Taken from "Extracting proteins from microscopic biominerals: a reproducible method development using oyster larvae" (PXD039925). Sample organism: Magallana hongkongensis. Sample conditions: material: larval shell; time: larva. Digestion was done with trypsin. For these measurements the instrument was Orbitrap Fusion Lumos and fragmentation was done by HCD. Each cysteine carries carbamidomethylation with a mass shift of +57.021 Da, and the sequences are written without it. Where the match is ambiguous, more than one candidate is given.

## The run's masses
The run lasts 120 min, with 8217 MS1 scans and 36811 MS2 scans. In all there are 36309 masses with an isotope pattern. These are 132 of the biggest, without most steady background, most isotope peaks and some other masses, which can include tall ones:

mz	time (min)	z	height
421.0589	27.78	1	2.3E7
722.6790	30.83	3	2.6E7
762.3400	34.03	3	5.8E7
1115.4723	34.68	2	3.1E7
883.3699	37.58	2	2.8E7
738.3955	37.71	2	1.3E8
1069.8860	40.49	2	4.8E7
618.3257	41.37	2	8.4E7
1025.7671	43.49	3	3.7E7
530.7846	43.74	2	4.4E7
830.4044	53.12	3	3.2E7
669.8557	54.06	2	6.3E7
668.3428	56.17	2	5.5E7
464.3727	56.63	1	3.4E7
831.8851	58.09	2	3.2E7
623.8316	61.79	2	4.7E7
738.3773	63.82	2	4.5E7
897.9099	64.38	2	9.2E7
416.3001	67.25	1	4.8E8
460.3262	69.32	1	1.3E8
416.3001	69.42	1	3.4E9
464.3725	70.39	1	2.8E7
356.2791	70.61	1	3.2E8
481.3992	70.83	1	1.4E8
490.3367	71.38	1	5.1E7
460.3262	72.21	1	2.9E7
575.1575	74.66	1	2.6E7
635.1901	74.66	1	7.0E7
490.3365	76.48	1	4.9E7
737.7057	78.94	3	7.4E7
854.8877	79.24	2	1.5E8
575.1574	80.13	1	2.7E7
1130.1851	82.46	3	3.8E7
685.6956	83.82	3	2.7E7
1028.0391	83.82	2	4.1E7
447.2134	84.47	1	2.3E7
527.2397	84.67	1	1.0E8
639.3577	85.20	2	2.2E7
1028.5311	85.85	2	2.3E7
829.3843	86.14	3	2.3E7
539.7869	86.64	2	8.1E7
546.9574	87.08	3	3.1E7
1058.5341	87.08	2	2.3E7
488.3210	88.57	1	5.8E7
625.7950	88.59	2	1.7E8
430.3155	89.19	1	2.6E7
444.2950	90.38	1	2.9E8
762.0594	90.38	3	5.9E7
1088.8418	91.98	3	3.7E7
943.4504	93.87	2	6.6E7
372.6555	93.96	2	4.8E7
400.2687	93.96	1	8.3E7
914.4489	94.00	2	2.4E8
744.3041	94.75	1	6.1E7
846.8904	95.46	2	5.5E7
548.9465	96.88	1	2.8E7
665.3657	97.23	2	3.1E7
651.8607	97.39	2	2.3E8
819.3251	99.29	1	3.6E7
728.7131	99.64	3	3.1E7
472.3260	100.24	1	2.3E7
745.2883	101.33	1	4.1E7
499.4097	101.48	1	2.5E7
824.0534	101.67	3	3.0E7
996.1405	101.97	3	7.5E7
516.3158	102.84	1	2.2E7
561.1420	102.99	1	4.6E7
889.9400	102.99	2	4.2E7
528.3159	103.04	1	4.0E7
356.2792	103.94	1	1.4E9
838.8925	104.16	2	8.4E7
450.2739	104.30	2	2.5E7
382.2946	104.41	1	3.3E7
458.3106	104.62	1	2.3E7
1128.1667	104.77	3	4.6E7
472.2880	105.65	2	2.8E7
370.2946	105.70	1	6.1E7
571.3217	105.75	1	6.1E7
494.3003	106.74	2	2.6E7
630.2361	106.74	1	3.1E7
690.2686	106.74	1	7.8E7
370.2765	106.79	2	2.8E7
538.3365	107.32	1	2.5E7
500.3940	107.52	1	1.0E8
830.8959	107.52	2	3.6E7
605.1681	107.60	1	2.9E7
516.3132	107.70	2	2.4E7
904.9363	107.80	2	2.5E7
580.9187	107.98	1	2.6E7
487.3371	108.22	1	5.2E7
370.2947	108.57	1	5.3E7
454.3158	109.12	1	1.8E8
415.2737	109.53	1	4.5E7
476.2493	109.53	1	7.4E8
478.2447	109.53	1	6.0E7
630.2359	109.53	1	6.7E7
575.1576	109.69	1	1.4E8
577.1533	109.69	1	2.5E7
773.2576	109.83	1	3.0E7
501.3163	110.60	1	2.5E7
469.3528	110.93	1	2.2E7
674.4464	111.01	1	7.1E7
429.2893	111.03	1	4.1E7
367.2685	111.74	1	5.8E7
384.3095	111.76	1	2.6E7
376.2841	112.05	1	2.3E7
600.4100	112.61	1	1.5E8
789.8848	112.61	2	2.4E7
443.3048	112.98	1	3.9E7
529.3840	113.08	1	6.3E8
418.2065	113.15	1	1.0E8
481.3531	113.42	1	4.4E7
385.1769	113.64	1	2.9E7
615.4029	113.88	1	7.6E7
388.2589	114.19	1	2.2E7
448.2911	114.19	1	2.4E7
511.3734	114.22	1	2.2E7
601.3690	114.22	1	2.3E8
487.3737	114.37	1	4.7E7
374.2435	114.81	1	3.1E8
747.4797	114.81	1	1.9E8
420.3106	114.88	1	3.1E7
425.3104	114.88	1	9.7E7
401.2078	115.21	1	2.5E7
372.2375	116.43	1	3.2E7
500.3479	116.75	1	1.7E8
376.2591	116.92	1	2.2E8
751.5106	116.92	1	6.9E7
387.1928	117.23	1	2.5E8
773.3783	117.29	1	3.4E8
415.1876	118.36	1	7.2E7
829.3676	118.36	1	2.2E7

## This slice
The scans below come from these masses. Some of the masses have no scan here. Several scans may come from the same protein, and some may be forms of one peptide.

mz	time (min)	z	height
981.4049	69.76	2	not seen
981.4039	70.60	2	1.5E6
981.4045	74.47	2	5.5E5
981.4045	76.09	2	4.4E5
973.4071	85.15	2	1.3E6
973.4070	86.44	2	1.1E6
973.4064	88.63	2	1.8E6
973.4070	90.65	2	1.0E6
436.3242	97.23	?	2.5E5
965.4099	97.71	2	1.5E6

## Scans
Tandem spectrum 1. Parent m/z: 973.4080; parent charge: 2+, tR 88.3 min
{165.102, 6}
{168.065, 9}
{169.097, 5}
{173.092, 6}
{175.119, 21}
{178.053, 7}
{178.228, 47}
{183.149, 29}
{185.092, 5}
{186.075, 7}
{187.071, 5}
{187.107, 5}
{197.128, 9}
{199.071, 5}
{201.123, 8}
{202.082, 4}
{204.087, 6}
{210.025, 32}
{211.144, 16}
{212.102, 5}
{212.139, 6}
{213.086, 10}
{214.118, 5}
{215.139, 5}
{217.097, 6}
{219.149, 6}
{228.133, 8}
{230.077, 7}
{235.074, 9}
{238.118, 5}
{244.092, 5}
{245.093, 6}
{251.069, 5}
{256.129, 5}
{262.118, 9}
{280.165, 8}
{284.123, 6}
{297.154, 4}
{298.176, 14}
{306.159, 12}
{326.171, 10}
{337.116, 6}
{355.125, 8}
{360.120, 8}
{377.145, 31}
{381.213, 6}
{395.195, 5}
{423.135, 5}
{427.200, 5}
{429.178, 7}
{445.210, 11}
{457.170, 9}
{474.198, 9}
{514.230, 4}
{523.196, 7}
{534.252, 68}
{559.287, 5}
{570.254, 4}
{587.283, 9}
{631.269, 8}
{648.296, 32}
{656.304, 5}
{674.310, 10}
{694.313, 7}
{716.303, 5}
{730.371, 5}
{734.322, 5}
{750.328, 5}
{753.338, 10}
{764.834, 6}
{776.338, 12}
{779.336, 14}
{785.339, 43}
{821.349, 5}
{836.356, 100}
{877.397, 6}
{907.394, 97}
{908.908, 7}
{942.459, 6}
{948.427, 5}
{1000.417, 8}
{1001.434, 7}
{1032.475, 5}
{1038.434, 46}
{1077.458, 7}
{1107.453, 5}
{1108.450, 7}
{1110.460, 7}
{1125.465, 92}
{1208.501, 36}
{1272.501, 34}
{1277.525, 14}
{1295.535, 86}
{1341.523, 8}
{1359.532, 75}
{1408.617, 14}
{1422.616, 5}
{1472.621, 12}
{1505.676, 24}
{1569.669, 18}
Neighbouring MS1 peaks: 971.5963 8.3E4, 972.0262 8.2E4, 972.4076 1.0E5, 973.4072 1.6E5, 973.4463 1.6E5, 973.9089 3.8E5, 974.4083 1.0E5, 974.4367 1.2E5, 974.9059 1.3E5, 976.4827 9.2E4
Likeliest peptide: FNDPLSM[+15.9949]SMAGMNPMMR (firm, 99%)
Protein: Uncharacterized protein (A0A8W8NVJ3, Magallana gigas)
Explained peaks: 175.119 [y1], 183.149 [int. PL-CO], 185.092 [int. DP-CO], 201.123 [int. LS], 202.082 [int. ND-CO], 211.144 [int. PL], 212.102 [int. NP], 213.086 [int. DP], 230.077 [int. ND], 235.074 [int. SM[+15.9949]], 245.093 [b2-NH3], 262.118 [b2], 280.165 [int. PLS-H2O], 298.176 [int. PLS], 306.159 [y2], 326.171 [int. DPL], 360.120 [b3-NH3], 377.145 [b3], 445.210 [int. PLSM[+15.9949]], 457.170 [b4-NH3], 474.198 [b4], 534.252 [y4], 559.287 [a5], 570.254 [b5-NH3], 587.283 [b5], 631.269 [y5-NH3], 648.296 [y5], 656.304 [b6-H2O], 674.310 [b6], 753.338 [y14-CH4SO^2], 776.338 [y14-H2O^2], 779.336 [y6], 785.339 [y14^2], 821.349 [b7], 836.356 [y7], 907.394 [y8], 1038.434 [y9], 1107.453 [y10-H2O], 1108.450 [y10-H2O M+1], 1110.460 [b10], 1125.465 [y10], 1208.501 [y11-CH4SO], 1272.501 [y11], 1295.535 [y12-CH4SO], 1341.523 [y12-H2O], 1359.532 [y12], 1408.617 [y13-CH4SO], 1472.621 [y13], 1505.676 [y14-CH4SO], 1569.669 [y14]

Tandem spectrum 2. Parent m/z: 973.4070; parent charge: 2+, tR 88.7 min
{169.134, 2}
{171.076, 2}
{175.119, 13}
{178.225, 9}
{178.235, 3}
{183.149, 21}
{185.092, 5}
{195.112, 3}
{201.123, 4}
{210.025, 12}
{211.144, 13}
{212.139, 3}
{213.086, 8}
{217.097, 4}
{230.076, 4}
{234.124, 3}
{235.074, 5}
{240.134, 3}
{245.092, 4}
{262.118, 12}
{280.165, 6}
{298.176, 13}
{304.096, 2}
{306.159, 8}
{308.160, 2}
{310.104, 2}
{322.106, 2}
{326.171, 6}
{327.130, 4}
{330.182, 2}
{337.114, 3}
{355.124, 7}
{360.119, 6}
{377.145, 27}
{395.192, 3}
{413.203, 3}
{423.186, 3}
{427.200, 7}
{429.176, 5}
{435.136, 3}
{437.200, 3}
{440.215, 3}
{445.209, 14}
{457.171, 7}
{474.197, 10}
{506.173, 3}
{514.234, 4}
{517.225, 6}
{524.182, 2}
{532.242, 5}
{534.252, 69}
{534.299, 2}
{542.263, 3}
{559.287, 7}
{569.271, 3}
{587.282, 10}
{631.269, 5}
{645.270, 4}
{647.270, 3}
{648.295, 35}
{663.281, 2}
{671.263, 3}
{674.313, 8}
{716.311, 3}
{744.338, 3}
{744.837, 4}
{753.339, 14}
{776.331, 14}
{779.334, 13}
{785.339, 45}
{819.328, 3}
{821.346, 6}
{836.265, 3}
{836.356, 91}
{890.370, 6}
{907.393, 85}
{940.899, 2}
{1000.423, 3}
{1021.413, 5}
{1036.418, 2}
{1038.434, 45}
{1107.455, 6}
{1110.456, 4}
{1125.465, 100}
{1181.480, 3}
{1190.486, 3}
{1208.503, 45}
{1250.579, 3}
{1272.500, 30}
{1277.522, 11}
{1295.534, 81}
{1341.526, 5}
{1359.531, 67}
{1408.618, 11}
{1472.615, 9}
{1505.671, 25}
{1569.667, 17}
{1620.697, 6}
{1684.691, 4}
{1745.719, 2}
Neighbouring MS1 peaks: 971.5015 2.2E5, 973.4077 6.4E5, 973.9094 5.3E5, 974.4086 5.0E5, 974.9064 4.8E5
Same precursor as scan 1 and at about the same time. Recurring here: scan 1's y8, y9, y10, y11, y12, y13, y14 and y14^2.
Likeliest peptide: FNDPLSM[+15.9949]SMAGMNPMMR (firm, 99%)
Protein: Uncharacterized protein (A0A8W8NVJ3, Magallana gigas)
Explained peaks: 175.119 [y1], 183.149 [int. PL-CO], 185.092 [int. DP-CO], 201.123 [int. LS], 211.144 [int. PL], 213.086 [int. DP], 230.076 [int. ND], 234.124 [a2], 235.074 [int. SM[+15.9949]], 245.092 [b2-NH3], 262.118 [b2], 280.165 [int. PLS-H2O], 298.176 [int. PLS], 304.096 [int. SM[+15.9949]S-H2O], 306.159 [y2], 322.106 [int. SM[+15.9949]S], 326.171 [int. DPL], 327.130 [int. NDP], 360.119 [b3-NH3], 377.145 [b3], 413.203 [int. DPLS], 437.200 [y3], 440.215 [int. NDPL], 445.209 [int. PLSM[+15.9949]], 457.171 [b4-NH3], 474.197 [b4], 517.225 [y4-NH3], 532.242 [int. PLSM[+15.9949]S], 534.252 [y4], 559.287 [a5], 569.271 [b5-H2O], 587.282 [b5], 631.269 [y5-NH3], 648.295 [y5], 663.281 [int. PLSM[+15.9949]SM], 671.263 [y12-H2O^2], 674.313 [b6], 753.339 [y14-CH4SO^2], 776.331 [y14-H2O^2], 779.334 [y6], 785.339 [y14^2], 819.328 [y7-NH3], 821.346 [b7], 836.356 [y7], 890.370 [b8-H2O], 907.393 [y8], 1021.413 [b9-H2O], 1038.434 [y9], 1107.455 [y10-H2O], 1110.456 [b10], 1125.465 [y10], 1208.503 [y11-CH4SO], 1272.500 [y11], 1295.534 [y12-CH4SO], 1341.526 [y12-H2O], 1359.531 [y12], 1408.618 [y13-CH4SO], 1472.615 [y13], 1505.671 [y14-CH4SO], 1569.667 [y14], 1620.697 [y15-CH4SO], 1684.691 [y15]

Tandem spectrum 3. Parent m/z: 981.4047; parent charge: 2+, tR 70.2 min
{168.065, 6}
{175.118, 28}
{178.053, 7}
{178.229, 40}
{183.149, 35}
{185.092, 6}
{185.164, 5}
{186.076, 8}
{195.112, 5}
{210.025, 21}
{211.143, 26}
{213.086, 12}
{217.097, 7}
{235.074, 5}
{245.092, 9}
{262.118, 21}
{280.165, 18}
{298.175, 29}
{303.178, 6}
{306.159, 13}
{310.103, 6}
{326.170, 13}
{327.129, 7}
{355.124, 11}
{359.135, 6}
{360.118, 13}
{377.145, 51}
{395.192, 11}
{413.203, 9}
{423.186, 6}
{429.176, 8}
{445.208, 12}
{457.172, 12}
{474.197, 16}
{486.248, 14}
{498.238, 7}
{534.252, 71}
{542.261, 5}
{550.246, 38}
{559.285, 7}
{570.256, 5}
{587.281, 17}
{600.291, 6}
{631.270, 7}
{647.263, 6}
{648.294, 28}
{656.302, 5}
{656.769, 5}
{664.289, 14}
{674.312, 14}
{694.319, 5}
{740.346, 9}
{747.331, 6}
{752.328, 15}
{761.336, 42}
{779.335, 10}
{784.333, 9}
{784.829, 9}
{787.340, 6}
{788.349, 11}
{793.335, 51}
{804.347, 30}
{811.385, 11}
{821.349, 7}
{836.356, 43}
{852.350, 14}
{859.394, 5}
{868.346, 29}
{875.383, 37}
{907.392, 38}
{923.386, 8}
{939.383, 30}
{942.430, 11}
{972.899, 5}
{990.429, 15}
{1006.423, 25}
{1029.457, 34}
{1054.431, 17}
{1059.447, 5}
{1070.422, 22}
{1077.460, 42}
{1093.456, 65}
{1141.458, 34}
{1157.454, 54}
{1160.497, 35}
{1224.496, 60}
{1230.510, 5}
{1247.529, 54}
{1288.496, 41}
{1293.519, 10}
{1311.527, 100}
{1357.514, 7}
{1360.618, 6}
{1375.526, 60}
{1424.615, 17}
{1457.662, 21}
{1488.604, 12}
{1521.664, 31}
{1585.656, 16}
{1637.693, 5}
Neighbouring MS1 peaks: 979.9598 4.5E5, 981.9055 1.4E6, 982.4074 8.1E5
Compared with scan 1, this peptide measures about 15.99 Da heavier. Shared peaks include that scan's b7, y1, y2, y4, y5, y6, y7 and y8. Moved by the same mass: that scan's y9 to 1054.431, y10 to 1141.458, y11 to 1288.496, y12 to 1375.526, y13 to 1488.604.
Likeliest peptide: FNDPLSM[+15.9949]SM[+15.9949]AGMNPMMR (tentative, 55%); FNDPLSMSMAGM[+15.9949]NPM[+15.9949]MR (speculative, 20%); FNDPLSMSM[+15.9949]AGMNPM[+15.9949]MR (speculative, 10%); FNDPLSMSM[+15.9949]AGM[+15.9949]NPMMR (speculative, 5%)
Protein: Uncharacterized protein (A0A8W8NVJ3, Magallana gigas)
Explained peaks (top candidate): 175.118 [y1], 245.092 [b2-NH3], 262.118 [b2], 280.165 [int. PLS-H2O], 298.175 [int. PLS], 306.159 [y2], 326.170 [int. DPL], 327.129 [int. NDP], 359.135 [b3-H2O], 360.118 [b3-NH3], 377.145 [b3], 413.203 [int. DPLS], 445.208 [int. PLSM[+15.9949]], 457.172 [b4-NH3], 474.197 [b4], 534.252 [y4], 559.285 [a5], 570.256 [b5-NH3], 587.281 [b5], 631.270 [y5-NH3], 648.294 [y5], 656.302 [b6-H2O], 674.312 [b6], 761.336 [y14-CH4SO^2], 779.335 [y6], 784.333 [y14-H2O^2], 784.829 [y14-NH3^2], 793.335 [y14^2], 821.349 [b7], 836.356 [y7], 907.392 [y8], 972.899 [parent-NH3^2], 990.429 [y9-CH4SO], 1054.431 [y9], 1077.460 [y10-CH4SO], 1141.458 [y10], 1224.496 [y11-CH4SO], 1288.496 [y11], 1311.527 [y12-CH4SO], 1357.514 [y12-H2O], 1375.526 [y12], 1424.615 [y13-CH4SO], 1488.604 [y13], 1521.664 [y14-CH4SO], 1585.656 [y14]

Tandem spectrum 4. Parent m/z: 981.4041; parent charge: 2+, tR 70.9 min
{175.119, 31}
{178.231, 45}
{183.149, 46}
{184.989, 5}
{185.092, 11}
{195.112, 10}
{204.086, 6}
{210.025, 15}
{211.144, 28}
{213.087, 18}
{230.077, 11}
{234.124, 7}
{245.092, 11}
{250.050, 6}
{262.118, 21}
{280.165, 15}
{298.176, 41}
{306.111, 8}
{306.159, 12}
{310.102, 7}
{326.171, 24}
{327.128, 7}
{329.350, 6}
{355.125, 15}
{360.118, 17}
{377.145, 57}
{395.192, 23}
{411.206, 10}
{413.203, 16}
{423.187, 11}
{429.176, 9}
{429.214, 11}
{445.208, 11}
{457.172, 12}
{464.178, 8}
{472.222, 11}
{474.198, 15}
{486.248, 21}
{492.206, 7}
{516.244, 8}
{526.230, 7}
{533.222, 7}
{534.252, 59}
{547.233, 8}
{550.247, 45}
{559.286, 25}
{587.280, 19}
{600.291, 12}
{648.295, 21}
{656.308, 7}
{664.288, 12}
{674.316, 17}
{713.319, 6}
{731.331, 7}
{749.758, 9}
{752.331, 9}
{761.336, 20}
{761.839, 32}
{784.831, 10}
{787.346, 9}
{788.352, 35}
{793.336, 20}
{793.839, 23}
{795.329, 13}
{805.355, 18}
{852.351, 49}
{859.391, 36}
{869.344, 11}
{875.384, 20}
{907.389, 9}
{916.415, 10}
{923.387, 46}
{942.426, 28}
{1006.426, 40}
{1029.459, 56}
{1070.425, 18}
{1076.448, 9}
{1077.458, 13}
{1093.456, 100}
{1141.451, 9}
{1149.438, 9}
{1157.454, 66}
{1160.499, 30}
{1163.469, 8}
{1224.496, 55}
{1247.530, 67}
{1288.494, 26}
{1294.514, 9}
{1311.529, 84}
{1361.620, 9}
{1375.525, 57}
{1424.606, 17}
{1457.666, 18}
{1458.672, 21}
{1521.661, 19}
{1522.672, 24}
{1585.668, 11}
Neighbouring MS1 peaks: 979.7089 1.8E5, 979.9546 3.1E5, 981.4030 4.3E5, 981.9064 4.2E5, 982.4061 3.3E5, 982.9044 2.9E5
Relative to scan 1, this peptide measures about 15.99 Da heavier. Shared peaks include that scan's b2, b3, b4, b5, b6, y1 and y2. Moved by the same mass: that scan's y4 to 550.247, y5 to 664.288, y6 to 795.329, y7 to 852.351, y8 to 923.387.
Likeliest peptide: FNDPLSMSM[+15.9949]AGMNPM[+15.9949]MR (tentative, 50%); FNDPLSMSM[+15.9949]AGM[+15.9949]NPMMR (speculative, 35%); FNDPLSMSM[+15.9949]AGMNPMM[+15.9949]R (speculative, 10%)
Protein: Uncharacterized protein (A0A8W8NVJ3, Magallana gigas)
Explained peaks (top candidate): 175.119 [y1], 234.124 [a2], 245.092 [b2-NH3], 262.118 [b2], 280.165 [int. PLS-H2O], 298.176 [int. PLS], 306.111 [int. SMS], 306.159 [y2], 326.171 [int. DPL], 327.128 [int. NDP], 360.118 [b3-NH3], 377.145 [b3], 413.203 [int. DPLS], 429.214 [int. PLSM], 457.172 [b4-NH3], 474.198 [b4], 486.248 [y4-CH4SO], 516.244 [int. PLSMS], 533.222 [y4-NH3], 550.247 [y4], 559.286 [a5], 587.280 [b5], 600.291 [y5-CH4SO], 656.308 [b6-H2O], 664.288 [y5], 674.316 [b6], 731.331 [y6-CH4SO], 761.336 [y14-CH4SO^2], 761.839 [y14-CH4SO^2 M+1], 787.346 [b7-H2O], 788.352 [y7-CH4SO], 793.336 [y14^2], 793.839 [y14^2 M+1], 795.329 [y6], 805.355 [b7], 852.351 [y7], 859.391 [y8-CH4SO], 923.387 [y8], 1006.426 [y9-CH4SO], 1070.425 [y9], 1093.456 [y10-CH4SO], 1157.454 [y10], 1224.496 [y11-CH4SO], 1288.494 [y11], 1311.529 [y12-CH4SO], 1375.525 [y12], 1424.606 [y13-CH4SO], 1521.661 [y14-CH4SO], 1522.672 [y14-CH4SO M+1], 1585.668 [y14]

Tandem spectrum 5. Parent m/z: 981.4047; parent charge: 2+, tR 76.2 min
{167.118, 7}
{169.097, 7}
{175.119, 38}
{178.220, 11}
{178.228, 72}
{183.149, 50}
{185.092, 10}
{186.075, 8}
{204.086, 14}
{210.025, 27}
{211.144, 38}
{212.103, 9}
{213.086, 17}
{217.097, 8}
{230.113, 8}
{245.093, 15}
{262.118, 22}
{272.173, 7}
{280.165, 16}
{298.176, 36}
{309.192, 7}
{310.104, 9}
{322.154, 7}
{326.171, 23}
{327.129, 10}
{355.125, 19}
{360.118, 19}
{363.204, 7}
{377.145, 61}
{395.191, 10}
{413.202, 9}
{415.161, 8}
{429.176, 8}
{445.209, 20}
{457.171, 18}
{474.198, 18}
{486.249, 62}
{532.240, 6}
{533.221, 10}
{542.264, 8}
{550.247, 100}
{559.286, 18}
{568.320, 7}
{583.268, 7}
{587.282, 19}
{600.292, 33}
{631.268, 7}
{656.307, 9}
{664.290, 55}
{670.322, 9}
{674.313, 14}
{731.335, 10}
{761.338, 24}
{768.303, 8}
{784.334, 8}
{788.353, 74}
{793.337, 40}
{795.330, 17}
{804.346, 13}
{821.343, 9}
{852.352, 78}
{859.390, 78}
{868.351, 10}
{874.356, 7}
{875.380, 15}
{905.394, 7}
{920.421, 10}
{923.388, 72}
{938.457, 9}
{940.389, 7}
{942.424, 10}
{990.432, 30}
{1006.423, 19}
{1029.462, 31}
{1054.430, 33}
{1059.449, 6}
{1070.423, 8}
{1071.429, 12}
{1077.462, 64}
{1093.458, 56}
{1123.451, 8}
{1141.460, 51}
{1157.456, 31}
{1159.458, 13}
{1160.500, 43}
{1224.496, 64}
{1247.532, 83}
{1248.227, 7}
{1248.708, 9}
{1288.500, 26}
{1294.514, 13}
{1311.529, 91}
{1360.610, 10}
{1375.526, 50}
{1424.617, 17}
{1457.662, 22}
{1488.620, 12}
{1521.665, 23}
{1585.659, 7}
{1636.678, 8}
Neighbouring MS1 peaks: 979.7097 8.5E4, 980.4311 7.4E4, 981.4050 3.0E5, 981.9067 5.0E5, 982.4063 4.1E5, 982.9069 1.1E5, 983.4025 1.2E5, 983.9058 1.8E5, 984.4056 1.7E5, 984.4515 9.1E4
Compared with scan 1, this peptide measures about 15.99 Da heavier. Shared peaks include that scan's b2, b3, b4, b5, b6, b7 and y1. Moved by the same mass: scan 1's y2 to 322.154, y4 to 550.247, y5 to 664.290, y6 to 795.330, y7 to 852.352.
Likeliest peptide: FNDPLSM[+15.9949]SMAGMNPMM[+15.9949]R (good, 85%); FNDPLSM[+15.9949]SMAGMNPM[+15.9949]MR (speculative, 10%)
Protein: Uncharacterized protein (A0A8W8NVJ3, Magallana gigas)
Explained peaks (top candidate): 175.119 [y1], 245.093 [b2-NH3], 262.118 [b2], 280.165 [int. PLS-H2O], 298.176 [int. PLS], 322.154 [y2], 326.171 [int. DPL], 327.129 [int. NDP], 360.118 [b3-NH3], 377.145 [b3], 413.202 [int. DPLS], 445.209 [int. PLSM[+15.9949]], 457.171 [b4-NH3], 474.198 [b4], 486.249 [y4-CH4SO], 532.240 [y4-H2O], 533.221 [y4-NH3], 550.247 [y4], 559.286 [a5], 587.282 [b5], 600.292 [y5-CH4SO], 656.307 [b6-H2O], 664.290 [y5], 674.313 [b6], 731.335 [y6-CH4SO], 761.338 [y14-CH4SO^2], 784.334 [y14-H2O^2], 788.353 [y7-CH4SO], 793.337 [y14^2], 795.330 [y6], 821.343 [b7], 852.352 [y7], 859.390 [y8-CH4SO], 923.388 [y8], 990.432 [y9-CH4SO], 1054.430 [y9], 1077.462 [y10-CH4SO], 1123.451 [y10-H2O], 1141.460 [y10], 1224.496 [y11-CH4SO], 1288.500 [y11], 1311.529 [y12-CH4SO], 1375.526 [y12], 1424.617 [y13-CH4SO], 1488.620 [y13], 1521.665 [y14-CH4SO], 1585.659 [y14]

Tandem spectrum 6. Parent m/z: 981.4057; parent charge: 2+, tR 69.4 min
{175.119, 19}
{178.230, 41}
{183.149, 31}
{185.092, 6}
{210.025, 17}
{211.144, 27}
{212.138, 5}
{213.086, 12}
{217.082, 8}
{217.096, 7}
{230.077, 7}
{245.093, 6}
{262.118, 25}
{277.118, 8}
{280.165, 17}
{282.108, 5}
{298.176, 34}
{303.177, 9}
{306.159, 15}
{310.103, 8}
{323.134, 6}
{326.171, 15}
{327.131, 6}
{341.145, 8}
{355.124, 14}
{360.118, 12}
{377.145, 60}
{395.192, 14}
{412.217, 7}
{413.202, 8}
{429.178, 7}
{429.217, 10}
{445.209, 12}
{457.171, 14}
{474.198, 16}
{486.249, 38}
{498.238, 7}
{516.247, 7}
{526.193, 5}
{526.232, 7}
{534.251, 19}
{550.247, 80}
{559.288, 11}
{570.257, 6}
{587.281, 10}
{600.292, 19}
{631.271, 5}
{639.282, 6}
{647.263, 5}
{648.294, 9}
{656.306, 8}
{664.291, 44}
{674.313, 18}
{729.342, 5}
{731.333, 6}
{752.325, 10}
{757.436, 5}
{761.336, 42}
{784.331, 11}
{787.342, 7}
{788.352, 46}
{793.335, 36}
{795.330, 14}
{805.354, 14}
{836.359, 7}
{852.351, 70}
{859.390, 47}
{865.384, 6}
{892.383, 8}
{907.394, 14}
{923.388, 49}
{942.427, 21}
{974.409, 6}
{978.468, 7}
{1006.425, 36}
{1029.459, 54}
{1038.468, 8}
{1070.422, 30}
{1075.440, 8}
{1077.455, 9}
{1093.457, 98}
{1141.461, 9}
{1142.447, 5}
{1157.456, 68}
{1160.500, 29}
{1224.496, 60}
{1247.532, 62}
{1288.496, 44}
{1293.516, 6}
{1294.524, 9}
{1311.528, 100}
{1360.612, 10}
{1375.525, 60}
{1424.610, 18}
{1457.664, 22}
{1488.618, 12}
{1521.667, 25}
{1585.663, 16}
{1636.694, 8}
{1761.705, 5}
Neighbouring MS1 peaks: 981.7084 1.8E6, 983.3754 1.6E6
The same precursor as scan 5, but 7 min earlier. A modification may sit on another residue here, which would move the fragments between the two sites. Recurring here: that scan's y6, y7, y8, y11, y12, y13, y14 and y14^2.
Likeliest peptide: FNDPLSMSM[+15.9949]AGMNPM[+15.9949]MR (good, 85%); FNDPLSMSM[+15.9949]AGMNPMM[+15.9949]R (speculative, 10%)
Protein: Uncharacterized protein (A0A8W8NVJ3, Magallana gigas)
Explained peaks (top candidate): 175.119 [y1], 245.093 [b2-NH3], 262.118 [b2], 280.165 [int. PLS-H2O], 298.176 [int. PLS], 306.159 [y2], 326.171 [int. DPL], 327.131 [int. NDP], 360.118 [b3-NH3], 377.145 [b3], 413.202 [int. DPLS], 429.217 [int. PLSM], 457.171 [b4-NH3], 474.198 [b4], 486.249 [y4-CH4SO], 516.247 [int. PLSMS], 550.247 [y4], 559.288 [a5], 570.257 [b5-NH3], 587.281 [b5], 600.292 [y5-CH4SO], 647.263 [y5-NH3], 656.306 [b6-H2O], 664.291 [y5], 674.313 [b6], 731.333 [y6-CH4SO], 761.336 [y14-CH4SO^2], 784.331 [y14-H2O^2], 787.342 [b7-H2O], 788.352 [y7-CH4SO], 793.335 [y14^2], 795.330 [y6], 805.354 [b7], 852.351 [y7], 859.390 [y8-CH4SO], 892.383 [b8], 923.388 [y8], 1006.425 [y9-CH4SO], 1070.422 [y9], 1093.457 [y10-CH4SO], 1157.456 [y10], 1224.496 [y11-CH4SO], 1288.496 [y11], 1311.528 [y12-CH4SO], 1375.525 [y12], 1424.610 [y13-CH4SO], 1488.618 [y13], 1521.667 [y14-CH4SO], 1585.663 [y14], 1636.694 [y15-CH4SO]

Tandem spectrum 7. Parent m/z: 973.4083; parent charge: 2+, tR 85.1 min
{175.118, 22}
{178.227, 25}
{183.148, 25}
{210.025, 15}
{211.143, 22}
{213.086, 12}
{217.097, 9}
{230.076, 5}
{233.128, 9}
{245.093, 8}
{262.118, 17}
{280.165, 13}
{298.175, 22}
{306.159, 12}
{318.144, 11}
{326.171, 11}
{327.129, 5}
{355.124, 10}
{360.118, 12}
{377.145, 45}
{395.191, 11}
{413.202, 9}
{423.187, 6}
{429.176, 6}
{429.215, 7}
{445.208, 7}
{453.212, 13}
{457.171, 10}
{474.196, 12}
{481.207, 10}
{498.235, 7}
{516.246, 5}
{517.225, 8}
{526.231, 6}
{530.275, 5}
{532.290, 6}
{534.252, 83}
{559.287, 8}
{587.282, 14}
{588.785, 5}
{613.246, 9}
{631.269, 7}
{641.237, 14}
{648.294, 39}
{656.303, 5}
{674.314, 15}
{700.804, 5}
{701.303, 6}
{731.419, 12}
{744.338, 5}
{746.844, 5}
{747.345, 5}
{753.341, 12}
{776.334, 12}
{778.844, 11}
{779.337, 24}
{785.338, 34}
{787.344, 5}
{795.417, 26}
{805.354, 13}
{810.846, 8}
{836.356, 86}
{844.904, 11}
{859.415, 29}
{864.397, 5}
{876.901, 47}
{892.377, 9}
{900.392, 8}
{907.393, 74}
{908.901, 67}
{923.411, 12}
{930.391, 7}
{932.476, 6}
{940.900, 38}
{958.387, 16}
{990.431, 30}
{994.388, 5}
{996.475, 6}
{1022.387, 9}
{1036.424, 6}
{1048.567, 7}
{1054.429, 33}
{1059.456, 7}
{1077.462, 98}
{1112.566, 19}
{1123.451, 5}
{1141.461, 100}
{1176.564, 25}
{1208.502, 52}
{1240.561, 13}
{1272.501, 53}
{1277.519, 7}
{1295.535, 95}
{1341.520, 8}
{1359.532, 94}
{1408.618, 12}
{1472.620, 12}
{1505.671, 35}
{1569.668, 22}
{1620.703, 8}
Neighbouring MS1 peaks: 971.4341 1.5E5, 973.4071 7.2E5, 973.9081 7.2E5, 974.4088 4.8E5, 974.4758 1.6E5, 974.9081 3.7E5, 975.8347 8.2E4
The same precursor as scan 1, but 3 min earlier. A modification may sit on another residue here, which would move the fragments between the two sites. Recurring here: scan 1's y6, y7, y8, y11, y12, y13, y14 and y14^2.
Likeliest peptide: FNDPLSMSM[+15.9949]AGMNPMMR (firm, 99%)
Protein: Uncharacterized protein (A0A8W8NVJ3, Magallana gigas)
Explained peaks: 175.118 [y1], 183.148 [int. PL-CO], 211.143 [int. PL], 213.086 [int. DP], 230.076 [int. ND], 245.093 [b2-NH3], 262.118 [b2], 280.165 [int. PLS-H2O], 298.175 [int. PLS], 306.159 [y2], 326.171 [int. DPL], 327.129 [int. NDP], 360.118 [b3-NH3], 377.145 [b3], 413.202 [int. DPLS], 429.215 [int. PLSM], 457.171 [b4-NH3], 474.196 [b4], 516.246 [int. PLSMS], 517.225 [y4-NH3], 534.252 [y4], 559.287 [a5], 587.282 [b5], 631.269 [y5-NH3], 648.294 [y5], 656.303 [b6-H2O], 674.314 [b6], 753.341 [y14-CH4SO^2], 776.334 [y14-H2O^2], 779.337 [y6], 785.338 [y14^2], 787.344 [b7-H2O], 805.354 [b7], 836.356 [y7], 892.377 [b8], 907.393 [y8], 990.431 [y9-CH4SO], 1022.387 [b9-NH3], 1054.429 [y9], 1077.462 [y10-CH4SO], 1123.451 [y10-H2O], 1141.461 [y10], 1208.502 [y11-CH4SO], 1272.501 [y11], 1295.535 [y12-CH4SO], 1341.520 [y12-H2O], 1359.532 [y12], 1408.618 [y13-CH4SO], 1472.620 [y13], 1505.671 [y14-CH4SO], 1569.668 [y14], 1620.703 [y15-CH4SO]

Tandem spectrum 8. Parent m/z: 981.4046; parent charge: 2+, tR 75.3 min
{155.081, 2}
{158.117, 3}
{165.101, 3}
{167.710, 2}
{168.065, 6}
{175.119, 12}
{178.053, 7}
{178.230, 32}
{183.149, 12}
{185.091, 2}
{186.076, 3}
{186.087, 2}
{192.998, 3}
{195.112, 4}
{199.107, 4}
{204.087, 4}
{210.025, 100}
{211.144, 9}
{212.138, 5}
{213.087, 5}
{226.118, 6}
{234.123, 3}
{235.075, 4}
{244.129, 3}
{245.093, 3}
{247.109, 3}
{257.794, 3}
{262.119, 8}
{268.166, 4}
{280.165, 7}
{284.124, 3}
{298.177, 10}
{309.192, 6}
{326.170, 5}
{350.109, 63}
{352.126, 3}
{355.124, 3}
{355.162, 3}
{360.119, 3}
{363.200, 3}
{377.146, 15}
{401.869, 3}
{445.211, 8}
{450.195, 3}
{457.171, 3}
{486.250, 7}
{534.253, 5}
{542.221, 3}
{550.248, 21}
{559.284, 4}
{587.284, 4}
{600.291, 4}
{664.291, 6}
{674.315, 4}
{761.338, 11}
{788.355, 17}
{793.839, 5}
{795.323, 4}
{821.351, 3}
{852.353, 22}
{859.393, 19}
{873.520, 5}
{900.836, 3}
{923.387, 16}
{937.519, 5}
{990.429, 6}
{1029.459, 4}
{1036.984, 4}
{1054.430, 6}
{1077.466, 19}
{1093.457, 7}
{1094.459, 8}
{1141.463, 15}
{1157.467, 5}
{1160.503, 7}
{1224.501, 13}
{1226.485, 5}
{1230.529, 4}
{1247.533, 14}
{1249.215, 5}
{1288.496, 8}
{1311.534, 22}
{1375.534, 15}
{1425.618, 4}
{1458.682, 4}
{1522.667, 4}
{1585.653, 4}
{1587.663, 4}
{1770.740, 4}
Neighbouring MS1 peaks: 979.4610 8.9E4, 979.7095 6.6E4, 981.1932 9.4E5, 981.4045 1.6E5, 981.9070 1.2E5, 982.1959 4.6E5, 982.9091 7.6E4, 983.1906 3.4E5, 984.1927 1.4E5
Likeliest peptide: FNDPLSM[+15.9949]SMAGMNPMM[+15.9949]R (tentative, 50%); FNDPLSM[+15.9949]SMAGMNPM[+15.9949]MR (tentative, 50%)
Protein: Uncharacterized protein (A0A8W8NVJ3, Magallana gigas)
Explained peaks (top candidate): 175.119 [y1], 234.123 [a2], 245.093 [b2-NH3], 262.119 [b2], 280.165 [int. PLS-H2O], 298.177 [int. PLS], 326.170 [int. DPL], 360.119 [b3-NH3], 377.146 [b3], 445.211 [int. PLSM[+15.9949]], 457.171 [b4-NH3], 486.250 [y4-CH4SO], 550.248 [y4], 559.284 [a5], 587.284 [b5], 600.291 [y5-CH4SO], 664.291 [y5], 674.315 [b6], 788.355 [y7-CH4SO], 821.351 [b7], 852.353 [y7], 859.393 [y8-CH4SO], 923.387 [y8], 990.429 [y9-CH4SO], 1054.430 [y9], 1077.466 [y10-CH4SO], 1141.463 [y10], 1224.501 [y11-CH4SO], 1288.496 [y11], 1311.534 [y12-CH4SO], 1375.534 [y12]

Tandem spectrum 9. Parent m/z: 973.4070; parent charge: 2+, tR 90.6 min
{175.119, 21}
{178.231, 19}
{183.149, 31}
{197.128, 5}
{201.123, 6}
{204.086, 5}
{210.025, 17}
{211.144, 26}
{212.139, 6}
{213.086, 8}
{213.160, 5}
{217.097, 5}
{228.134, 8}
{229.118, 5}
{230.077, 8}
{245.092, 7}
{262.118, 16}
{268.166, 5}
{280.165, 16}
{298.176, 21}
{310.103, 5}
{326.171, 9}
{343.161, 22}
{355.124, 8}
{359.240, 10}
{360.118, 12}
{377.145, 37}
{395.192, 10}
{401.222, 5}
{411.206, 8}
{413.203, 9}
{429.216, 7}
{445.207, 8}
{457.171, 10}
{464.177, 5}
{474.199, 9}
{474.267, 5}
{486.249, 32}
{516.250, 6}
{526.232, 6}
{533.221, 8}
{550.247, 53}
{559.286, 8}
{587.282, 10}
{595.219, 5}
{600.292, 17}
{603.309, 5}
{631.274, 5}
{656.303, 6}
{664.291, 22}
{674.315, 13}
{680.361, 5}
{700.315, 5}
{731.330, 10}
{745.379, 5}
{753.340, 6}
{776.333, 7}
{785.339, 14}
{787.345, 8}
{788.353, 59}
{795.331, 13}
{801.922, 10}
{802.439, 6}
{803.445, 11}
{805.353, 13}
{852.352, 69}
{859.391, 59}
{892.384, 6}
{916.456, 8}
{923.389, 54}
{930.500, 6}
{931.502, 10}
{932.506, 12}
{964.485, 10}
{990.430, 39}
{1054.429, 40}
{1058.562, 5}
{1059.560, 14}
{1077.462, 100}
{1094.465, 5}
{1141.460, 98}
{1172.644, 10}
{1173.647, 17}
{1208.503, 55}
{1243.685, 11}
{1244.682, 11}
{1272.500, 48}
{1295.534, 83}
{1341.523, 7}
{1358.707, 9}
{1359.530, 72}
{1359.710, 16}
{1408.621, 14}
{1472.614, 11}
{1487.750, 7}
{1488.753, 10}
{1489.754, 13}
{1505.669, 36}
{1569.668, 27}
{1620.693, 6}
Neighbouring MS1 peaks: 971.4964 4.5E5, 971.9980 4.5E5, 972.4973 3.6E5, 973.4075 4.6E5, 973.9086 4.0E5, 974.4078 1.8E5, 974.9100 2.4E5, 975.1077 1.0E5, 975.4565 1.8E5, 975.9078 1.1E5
The same precursor as scan 2, but 2 min later. A modification may sit on another residue here, which would move the fragments between the two sites. Shared peaks include that scan's b5, b6, y1, y11, y12, y13, y14 and y14^2.
Likeliest peptide: FNDPLSMSMAGMNPMM[+15.9949]R (tentative, 60%); FNDPLSMSMAGMNPM[+15.9949]MR (tentative, 40%)
Protein: Uncharacterized protein (A0A8W8NVJ3, Magallana gigas)
Explained peaks (top candidate): 175.119 [y1], 183.149 [int. PL-CO], 201.123 [int. LS], 211.144 [int. PL], 213.086 [int. DP], 230.077 [int. ND], 245.092 [b2-NH3], 262.118 [b2], 280.165 [int. PLS-H2O], 298.176 [int. PLS], 326.171 [int. DPL], 360.118 [b3-NH3], 377.145 [b3], 413.203 [int. DPLS], 429.216 [int. PLSM], 457.171 [b4-NH3], 474.199 [b4], 486.249 [y4-CH4SO], 516.250 [int. PLSMS], 533.221 [y4-NH3], 550.247 [y4], 559.286 [a5], 587.282 [b5], 600.292 [y5-CH4SO], 656.303 [b6-H2O], 664.291 [y5], 674.315 [b6], 731.330 [y6-CH4SO], 753.340 [y14-CH4SO^2], 776.333 [y14-H2O^2], 785.339 [y14^2], 787.345 [b7-H2O], 788.353 [y7-CH4SO], 795.331 [y6], 805.353 [b7], 852.352 [y7], 859.391 [y8-CH4SO], 892.384 [b8], 923.389 [y8], 990.430 [y9-CH4SO], 1054.429 [y9], 1077.462 [y10-CH4SO], 1094.465 [b10], 1141.460 [y10], 1208.503 [y11-CH4SO], 1272.500 [y11], 1295.534 [y12-CH4SO], 1341.523 [y12-H2O], 1359.530 [y12], 1408.621 [y13-CH4SO], 1472.614 [y13], 1505.669 [y14-CH4SO], 1569.668 [y14], 1620.693 [y15-CH4SO]

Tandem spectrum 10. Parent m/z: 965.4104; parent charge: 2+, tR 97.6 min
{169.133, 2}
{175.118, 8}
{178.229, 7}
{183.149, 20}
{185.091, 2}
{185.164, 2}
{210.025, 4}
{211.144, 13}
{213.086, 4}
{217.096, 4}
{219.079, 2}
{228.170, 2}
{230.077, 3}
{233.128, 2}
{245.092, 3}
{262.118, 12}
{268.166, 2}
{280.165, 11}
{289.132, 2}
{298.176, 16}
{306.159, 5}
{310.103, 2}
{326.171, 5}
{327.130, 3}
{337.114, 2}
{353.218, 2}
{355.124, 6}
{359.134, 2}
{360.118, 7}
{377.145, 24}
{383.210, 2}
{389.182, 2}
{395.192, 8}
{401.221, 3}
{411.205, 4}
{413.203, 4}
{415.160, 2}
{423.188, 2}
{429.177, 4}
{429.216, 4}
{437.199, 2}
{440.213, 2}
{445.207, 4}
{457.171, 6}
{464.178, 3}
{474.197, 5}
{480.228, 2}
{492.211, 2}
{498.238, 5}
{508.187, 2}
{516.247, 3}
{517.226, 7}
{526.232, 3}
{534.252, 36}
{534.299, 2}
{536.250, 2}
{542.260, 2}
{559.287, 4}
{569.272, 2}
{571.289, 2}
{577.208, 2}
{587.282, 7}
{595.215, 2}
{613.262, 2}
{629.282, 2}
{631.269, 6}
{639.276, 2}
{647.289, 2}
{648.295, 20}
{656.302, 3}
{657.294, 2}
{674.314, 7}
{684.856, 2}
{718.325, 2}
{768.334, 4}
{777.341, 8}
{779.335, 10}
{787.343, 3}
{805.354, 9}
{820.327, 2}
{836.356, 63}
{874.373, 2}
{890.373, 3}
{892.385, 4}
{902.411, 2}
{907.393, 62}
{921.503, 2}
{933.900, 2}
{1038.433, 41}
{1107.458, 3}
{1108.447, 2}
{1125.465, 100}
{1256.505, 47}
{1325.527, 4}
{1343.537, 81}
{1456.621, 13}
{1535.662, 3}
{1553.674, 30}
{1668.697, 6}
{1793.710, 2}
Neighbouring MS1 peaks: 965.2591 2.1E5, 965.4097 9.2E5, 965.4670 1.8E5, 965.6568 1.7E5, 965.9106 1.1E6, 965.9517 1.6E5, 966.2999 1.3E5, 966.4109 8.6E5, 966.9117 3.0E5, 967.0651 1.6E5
Relative to scan 2, this peptide measures about 15.99 Da lighter. Recurring here: scan 2's y3, y4, y5, y6, y7, y8, y9 and y10. Moved by the same mass: that scan's b7 to 805.354, y11 to 1256.505, y12 to 1343.537, y13 to 1456.621, y14 to 1553.674.
Likeliest peptide: FNDPLSMSMAGMNPMMR (firm, 99%)
Protein: Uncharacterized protein (A0A8W8NVJ3, Magallana gigas)
Explained peaks: 175.118 [y1], 183.149 [int. PL-CO], 185.091 [int. DP-CO], 211.144 [int. PL], 213.086 [int. DP], 219.079 [int. SM], 230.077 [int. ND], 245.092 [b2-NH3], 262.118 [b2], 280.165 [int. PLS-H2O], 289.132 [y2-NH3], 298.176 [int. PLS], 306.159 [y2], 326.171 [int. DPL], 327.130 [int. NDP], 359.134 [b3-H2O], 360.118 [b3-NH3], 377.145 [b3], 413.203 [int. DPLS], 429.216 [int. PLSM], 437.199 [y3], 440.213 [int. NDPL], 457.171 [b4-NH3], 474.197 [b4], 516.247 [int. PLSMS], 517.226 [y4-NH3], 534.252 [y4], 559.287 [a5], 569.272 [b5-H2O], 587.282 [b5], 631.269 [y5-NH3], 647.289 [int. PLSMSM], 648.295 [y5], 656.302 [b6-H2O], 674.314 [b6], 768.334 [y14-H2O^2], 777.341 [y14^2], 779.335 [y6], 787.343 [b7-H2O], 805.354 [b7], 836.356 [y7], 874.373 [b8-H2O], 890.373 [y8-NH3], 892.385 [b8], 907.393 [y8], 1038.433 [y9], 1107.458 [y10-H2O], 1108.447 [y10-NH3], 1125.465 [y10], 1256.505 [y11], 1325.527 [y12-H2O], 1343.537 [y12], 1456.621 [y13], 1535.662 [y14-H2O], 1553.674 [y14], 1668.697 [y15]

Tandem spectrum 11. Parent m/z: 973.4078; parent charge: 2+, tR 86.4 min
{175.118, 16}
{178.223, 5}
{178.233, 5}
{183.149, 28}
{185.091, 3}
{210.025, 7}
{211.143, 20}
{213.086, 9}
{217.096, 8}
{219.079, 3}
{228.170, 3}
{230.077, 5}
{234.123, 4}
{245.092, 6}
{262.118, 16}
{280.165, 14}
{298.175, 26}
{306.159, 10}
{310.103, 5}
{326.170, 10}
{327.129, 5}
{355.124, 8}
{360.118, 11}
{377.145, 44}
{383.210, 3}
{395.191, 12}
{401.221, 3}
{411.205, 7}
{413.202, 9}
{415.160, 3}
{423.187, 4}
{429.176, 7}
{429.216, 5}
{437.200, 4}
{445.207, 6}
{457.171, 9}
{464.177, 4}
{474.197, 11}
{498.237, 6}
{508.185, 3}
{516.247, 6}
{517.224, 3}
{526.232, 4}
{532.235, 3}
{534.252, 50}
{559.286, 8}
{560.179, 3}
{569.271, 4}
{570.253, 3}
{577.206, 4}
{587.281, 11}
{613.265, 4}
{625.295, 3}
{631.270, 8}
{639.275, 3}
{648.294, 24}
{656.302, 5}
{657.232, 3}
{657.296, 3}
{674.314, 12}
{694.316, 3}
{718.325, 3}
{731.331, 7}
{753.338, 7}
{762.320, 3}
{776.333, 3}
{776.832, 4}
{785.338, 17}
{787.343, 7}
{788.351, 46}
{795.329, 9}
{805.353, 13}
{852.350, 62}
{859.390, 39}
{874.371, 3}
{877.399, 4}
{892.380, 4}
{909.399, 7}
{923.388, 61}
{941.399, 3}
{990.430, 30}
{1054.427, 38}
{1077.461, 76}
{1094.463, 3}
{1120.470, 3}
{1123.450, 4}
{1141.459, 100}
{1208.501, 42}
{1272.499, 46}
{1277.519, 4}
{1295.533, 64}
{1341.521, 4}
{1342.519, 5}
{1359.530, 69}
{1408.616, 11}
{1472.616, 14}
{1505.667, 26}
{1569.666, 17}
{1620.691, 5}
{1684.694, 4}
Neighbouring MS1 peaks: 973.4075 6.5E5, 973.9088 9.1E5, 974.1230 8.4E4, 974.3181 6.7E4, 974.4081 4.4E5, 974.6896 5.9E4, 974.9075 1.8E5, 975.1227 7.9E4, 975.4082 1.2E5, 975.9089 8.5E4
Same precursor as scan 1, but 2 min earlier. A modification may sit on another residue here, which would move the fragments between the two sites. The peaks in common include scan 1's y2, y4, y5, y11, y12, y13, y14 and y14^2.
Likeliest peptide: FNDPLSMSMAGM[+15.9949]NPMMR (firm, 99%)
Protein: Uncharacterized protein (A0A8W8NVJ3, Magallana gigas)
Explained peaks: 175.118 [y1], 183.149 [int. PL-CO], 185.091 [int. DP-CO], 211.143 [int. PL], 213.086 [int. DP], 219.079 [int. SM], 230.077 [int. ND], 234.123 [a2], 245.092 [b2-NH3], 262.118 [b2], 280.165 [int. PLS-H2O], 298.175 [int. PLS], 306.159 [y2], 326.170 [int. DPL], 327.129 [int. NDP], 360.118 [b3-NH3], 377.145 [b3], 413.202 [int. DPLS], 429.216 [int. PLSM], 437.200 [y3], 457.171 [b4-NH3], 474.197 [b4], 516.247 [int. PLSMS], 517.224 [y4-NH3], 534.252 [y4], 559.286 [a5], 569.271 [b5-H2O], 570.253 [b5-NH3], 587.281 [b5], 631.270 [y5-NH3], 648.294 [y5], 656.302 [b6-H2O], 674.314 [b6], 731.331 [y6-CH4SO], 753.338 [y14-CH4SO^2], 776.333 [y14-H2O^2], 776.832 [y14-NH3^2], 785.338 [y14^2], 787.343 [b7-H2O], 788.351 [y7-CH4SO], 795.329 [y6], 805.353 [b7], 852.350 [y7], 859.390 [y8-CH4SO], 874.371 [b8-H2O], 892.380 [b8], 923.388 [y8], 990.430 [y9-CH4SO], 1054.427 [y9], 1077.461 [y10-CH4SO], 1094.463 [b10], 1123.450 [y10-H2O], 1141.459 [y10], 1208.501 [y11-CH4SO], 1272.499 [y11], 1295.533 [y12-CH4SO], 1341.521 [y12-H2O], 1342.519 [y12-H2O M+1], 1359.530 [y12], 1408.616 [y13-CH4SO], 1472.616 [y13], 1505.667 [y14-CH4SO], 1569.666 [y14], 1620.691 [y15-CH4SO], 1684.694 [y15]

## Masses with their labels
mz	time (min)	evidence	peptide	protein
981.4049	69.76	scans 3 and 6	FNDPLSMSM[+15.9949]AGMNPM[+15.9949]MR (site uncertain)	Uncharacterized protein (A0A8W8NVJ3)
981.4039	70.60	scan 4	FNDPLSMSM[+15.9949]AGMNPM[+15.9949]MR (site uncertain)	Uncharacterized protein (A0A8W8NVJ3)
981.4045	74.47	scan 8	FNDPLSM[+15.9949]SMAGMNPMM[+15.9949]R (site uncertain)	Uncharacterized protein (A0A8W8NVJ3)
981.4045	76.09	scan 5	FNDPLSM[+15.9949]SMAGMNPMM[+15.9949]R (site uncertain)	Uncharacterized protein (A0A8W8NVJ3)
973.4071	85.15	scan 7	FNDPLSMSM[+15.9949]AGMNPMMR	Uncharacterized protein (A0A8W8NVJ3)
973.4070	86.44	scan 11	FNDPLSMSMAGM[+15.9949]NPMMR	Uncharacterized protein (A0A8W8NVJ3)
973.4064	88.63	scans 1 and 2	FNDPLSM[+15.9949]SMAGMNPMMR	Uncharacterized protein (A0A8W8NVJ3)
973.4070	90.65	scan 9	FNDPLSMSMAGMNPMM[+15.9949]R (site uncertain)	Uncharacterized protein (A0A8W8NVJ3)
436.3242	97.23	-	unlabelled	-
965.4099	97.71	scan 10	FNDPLSMSMAGMNPMMR	Uncharacterized protein (A0A8W8NVJ3)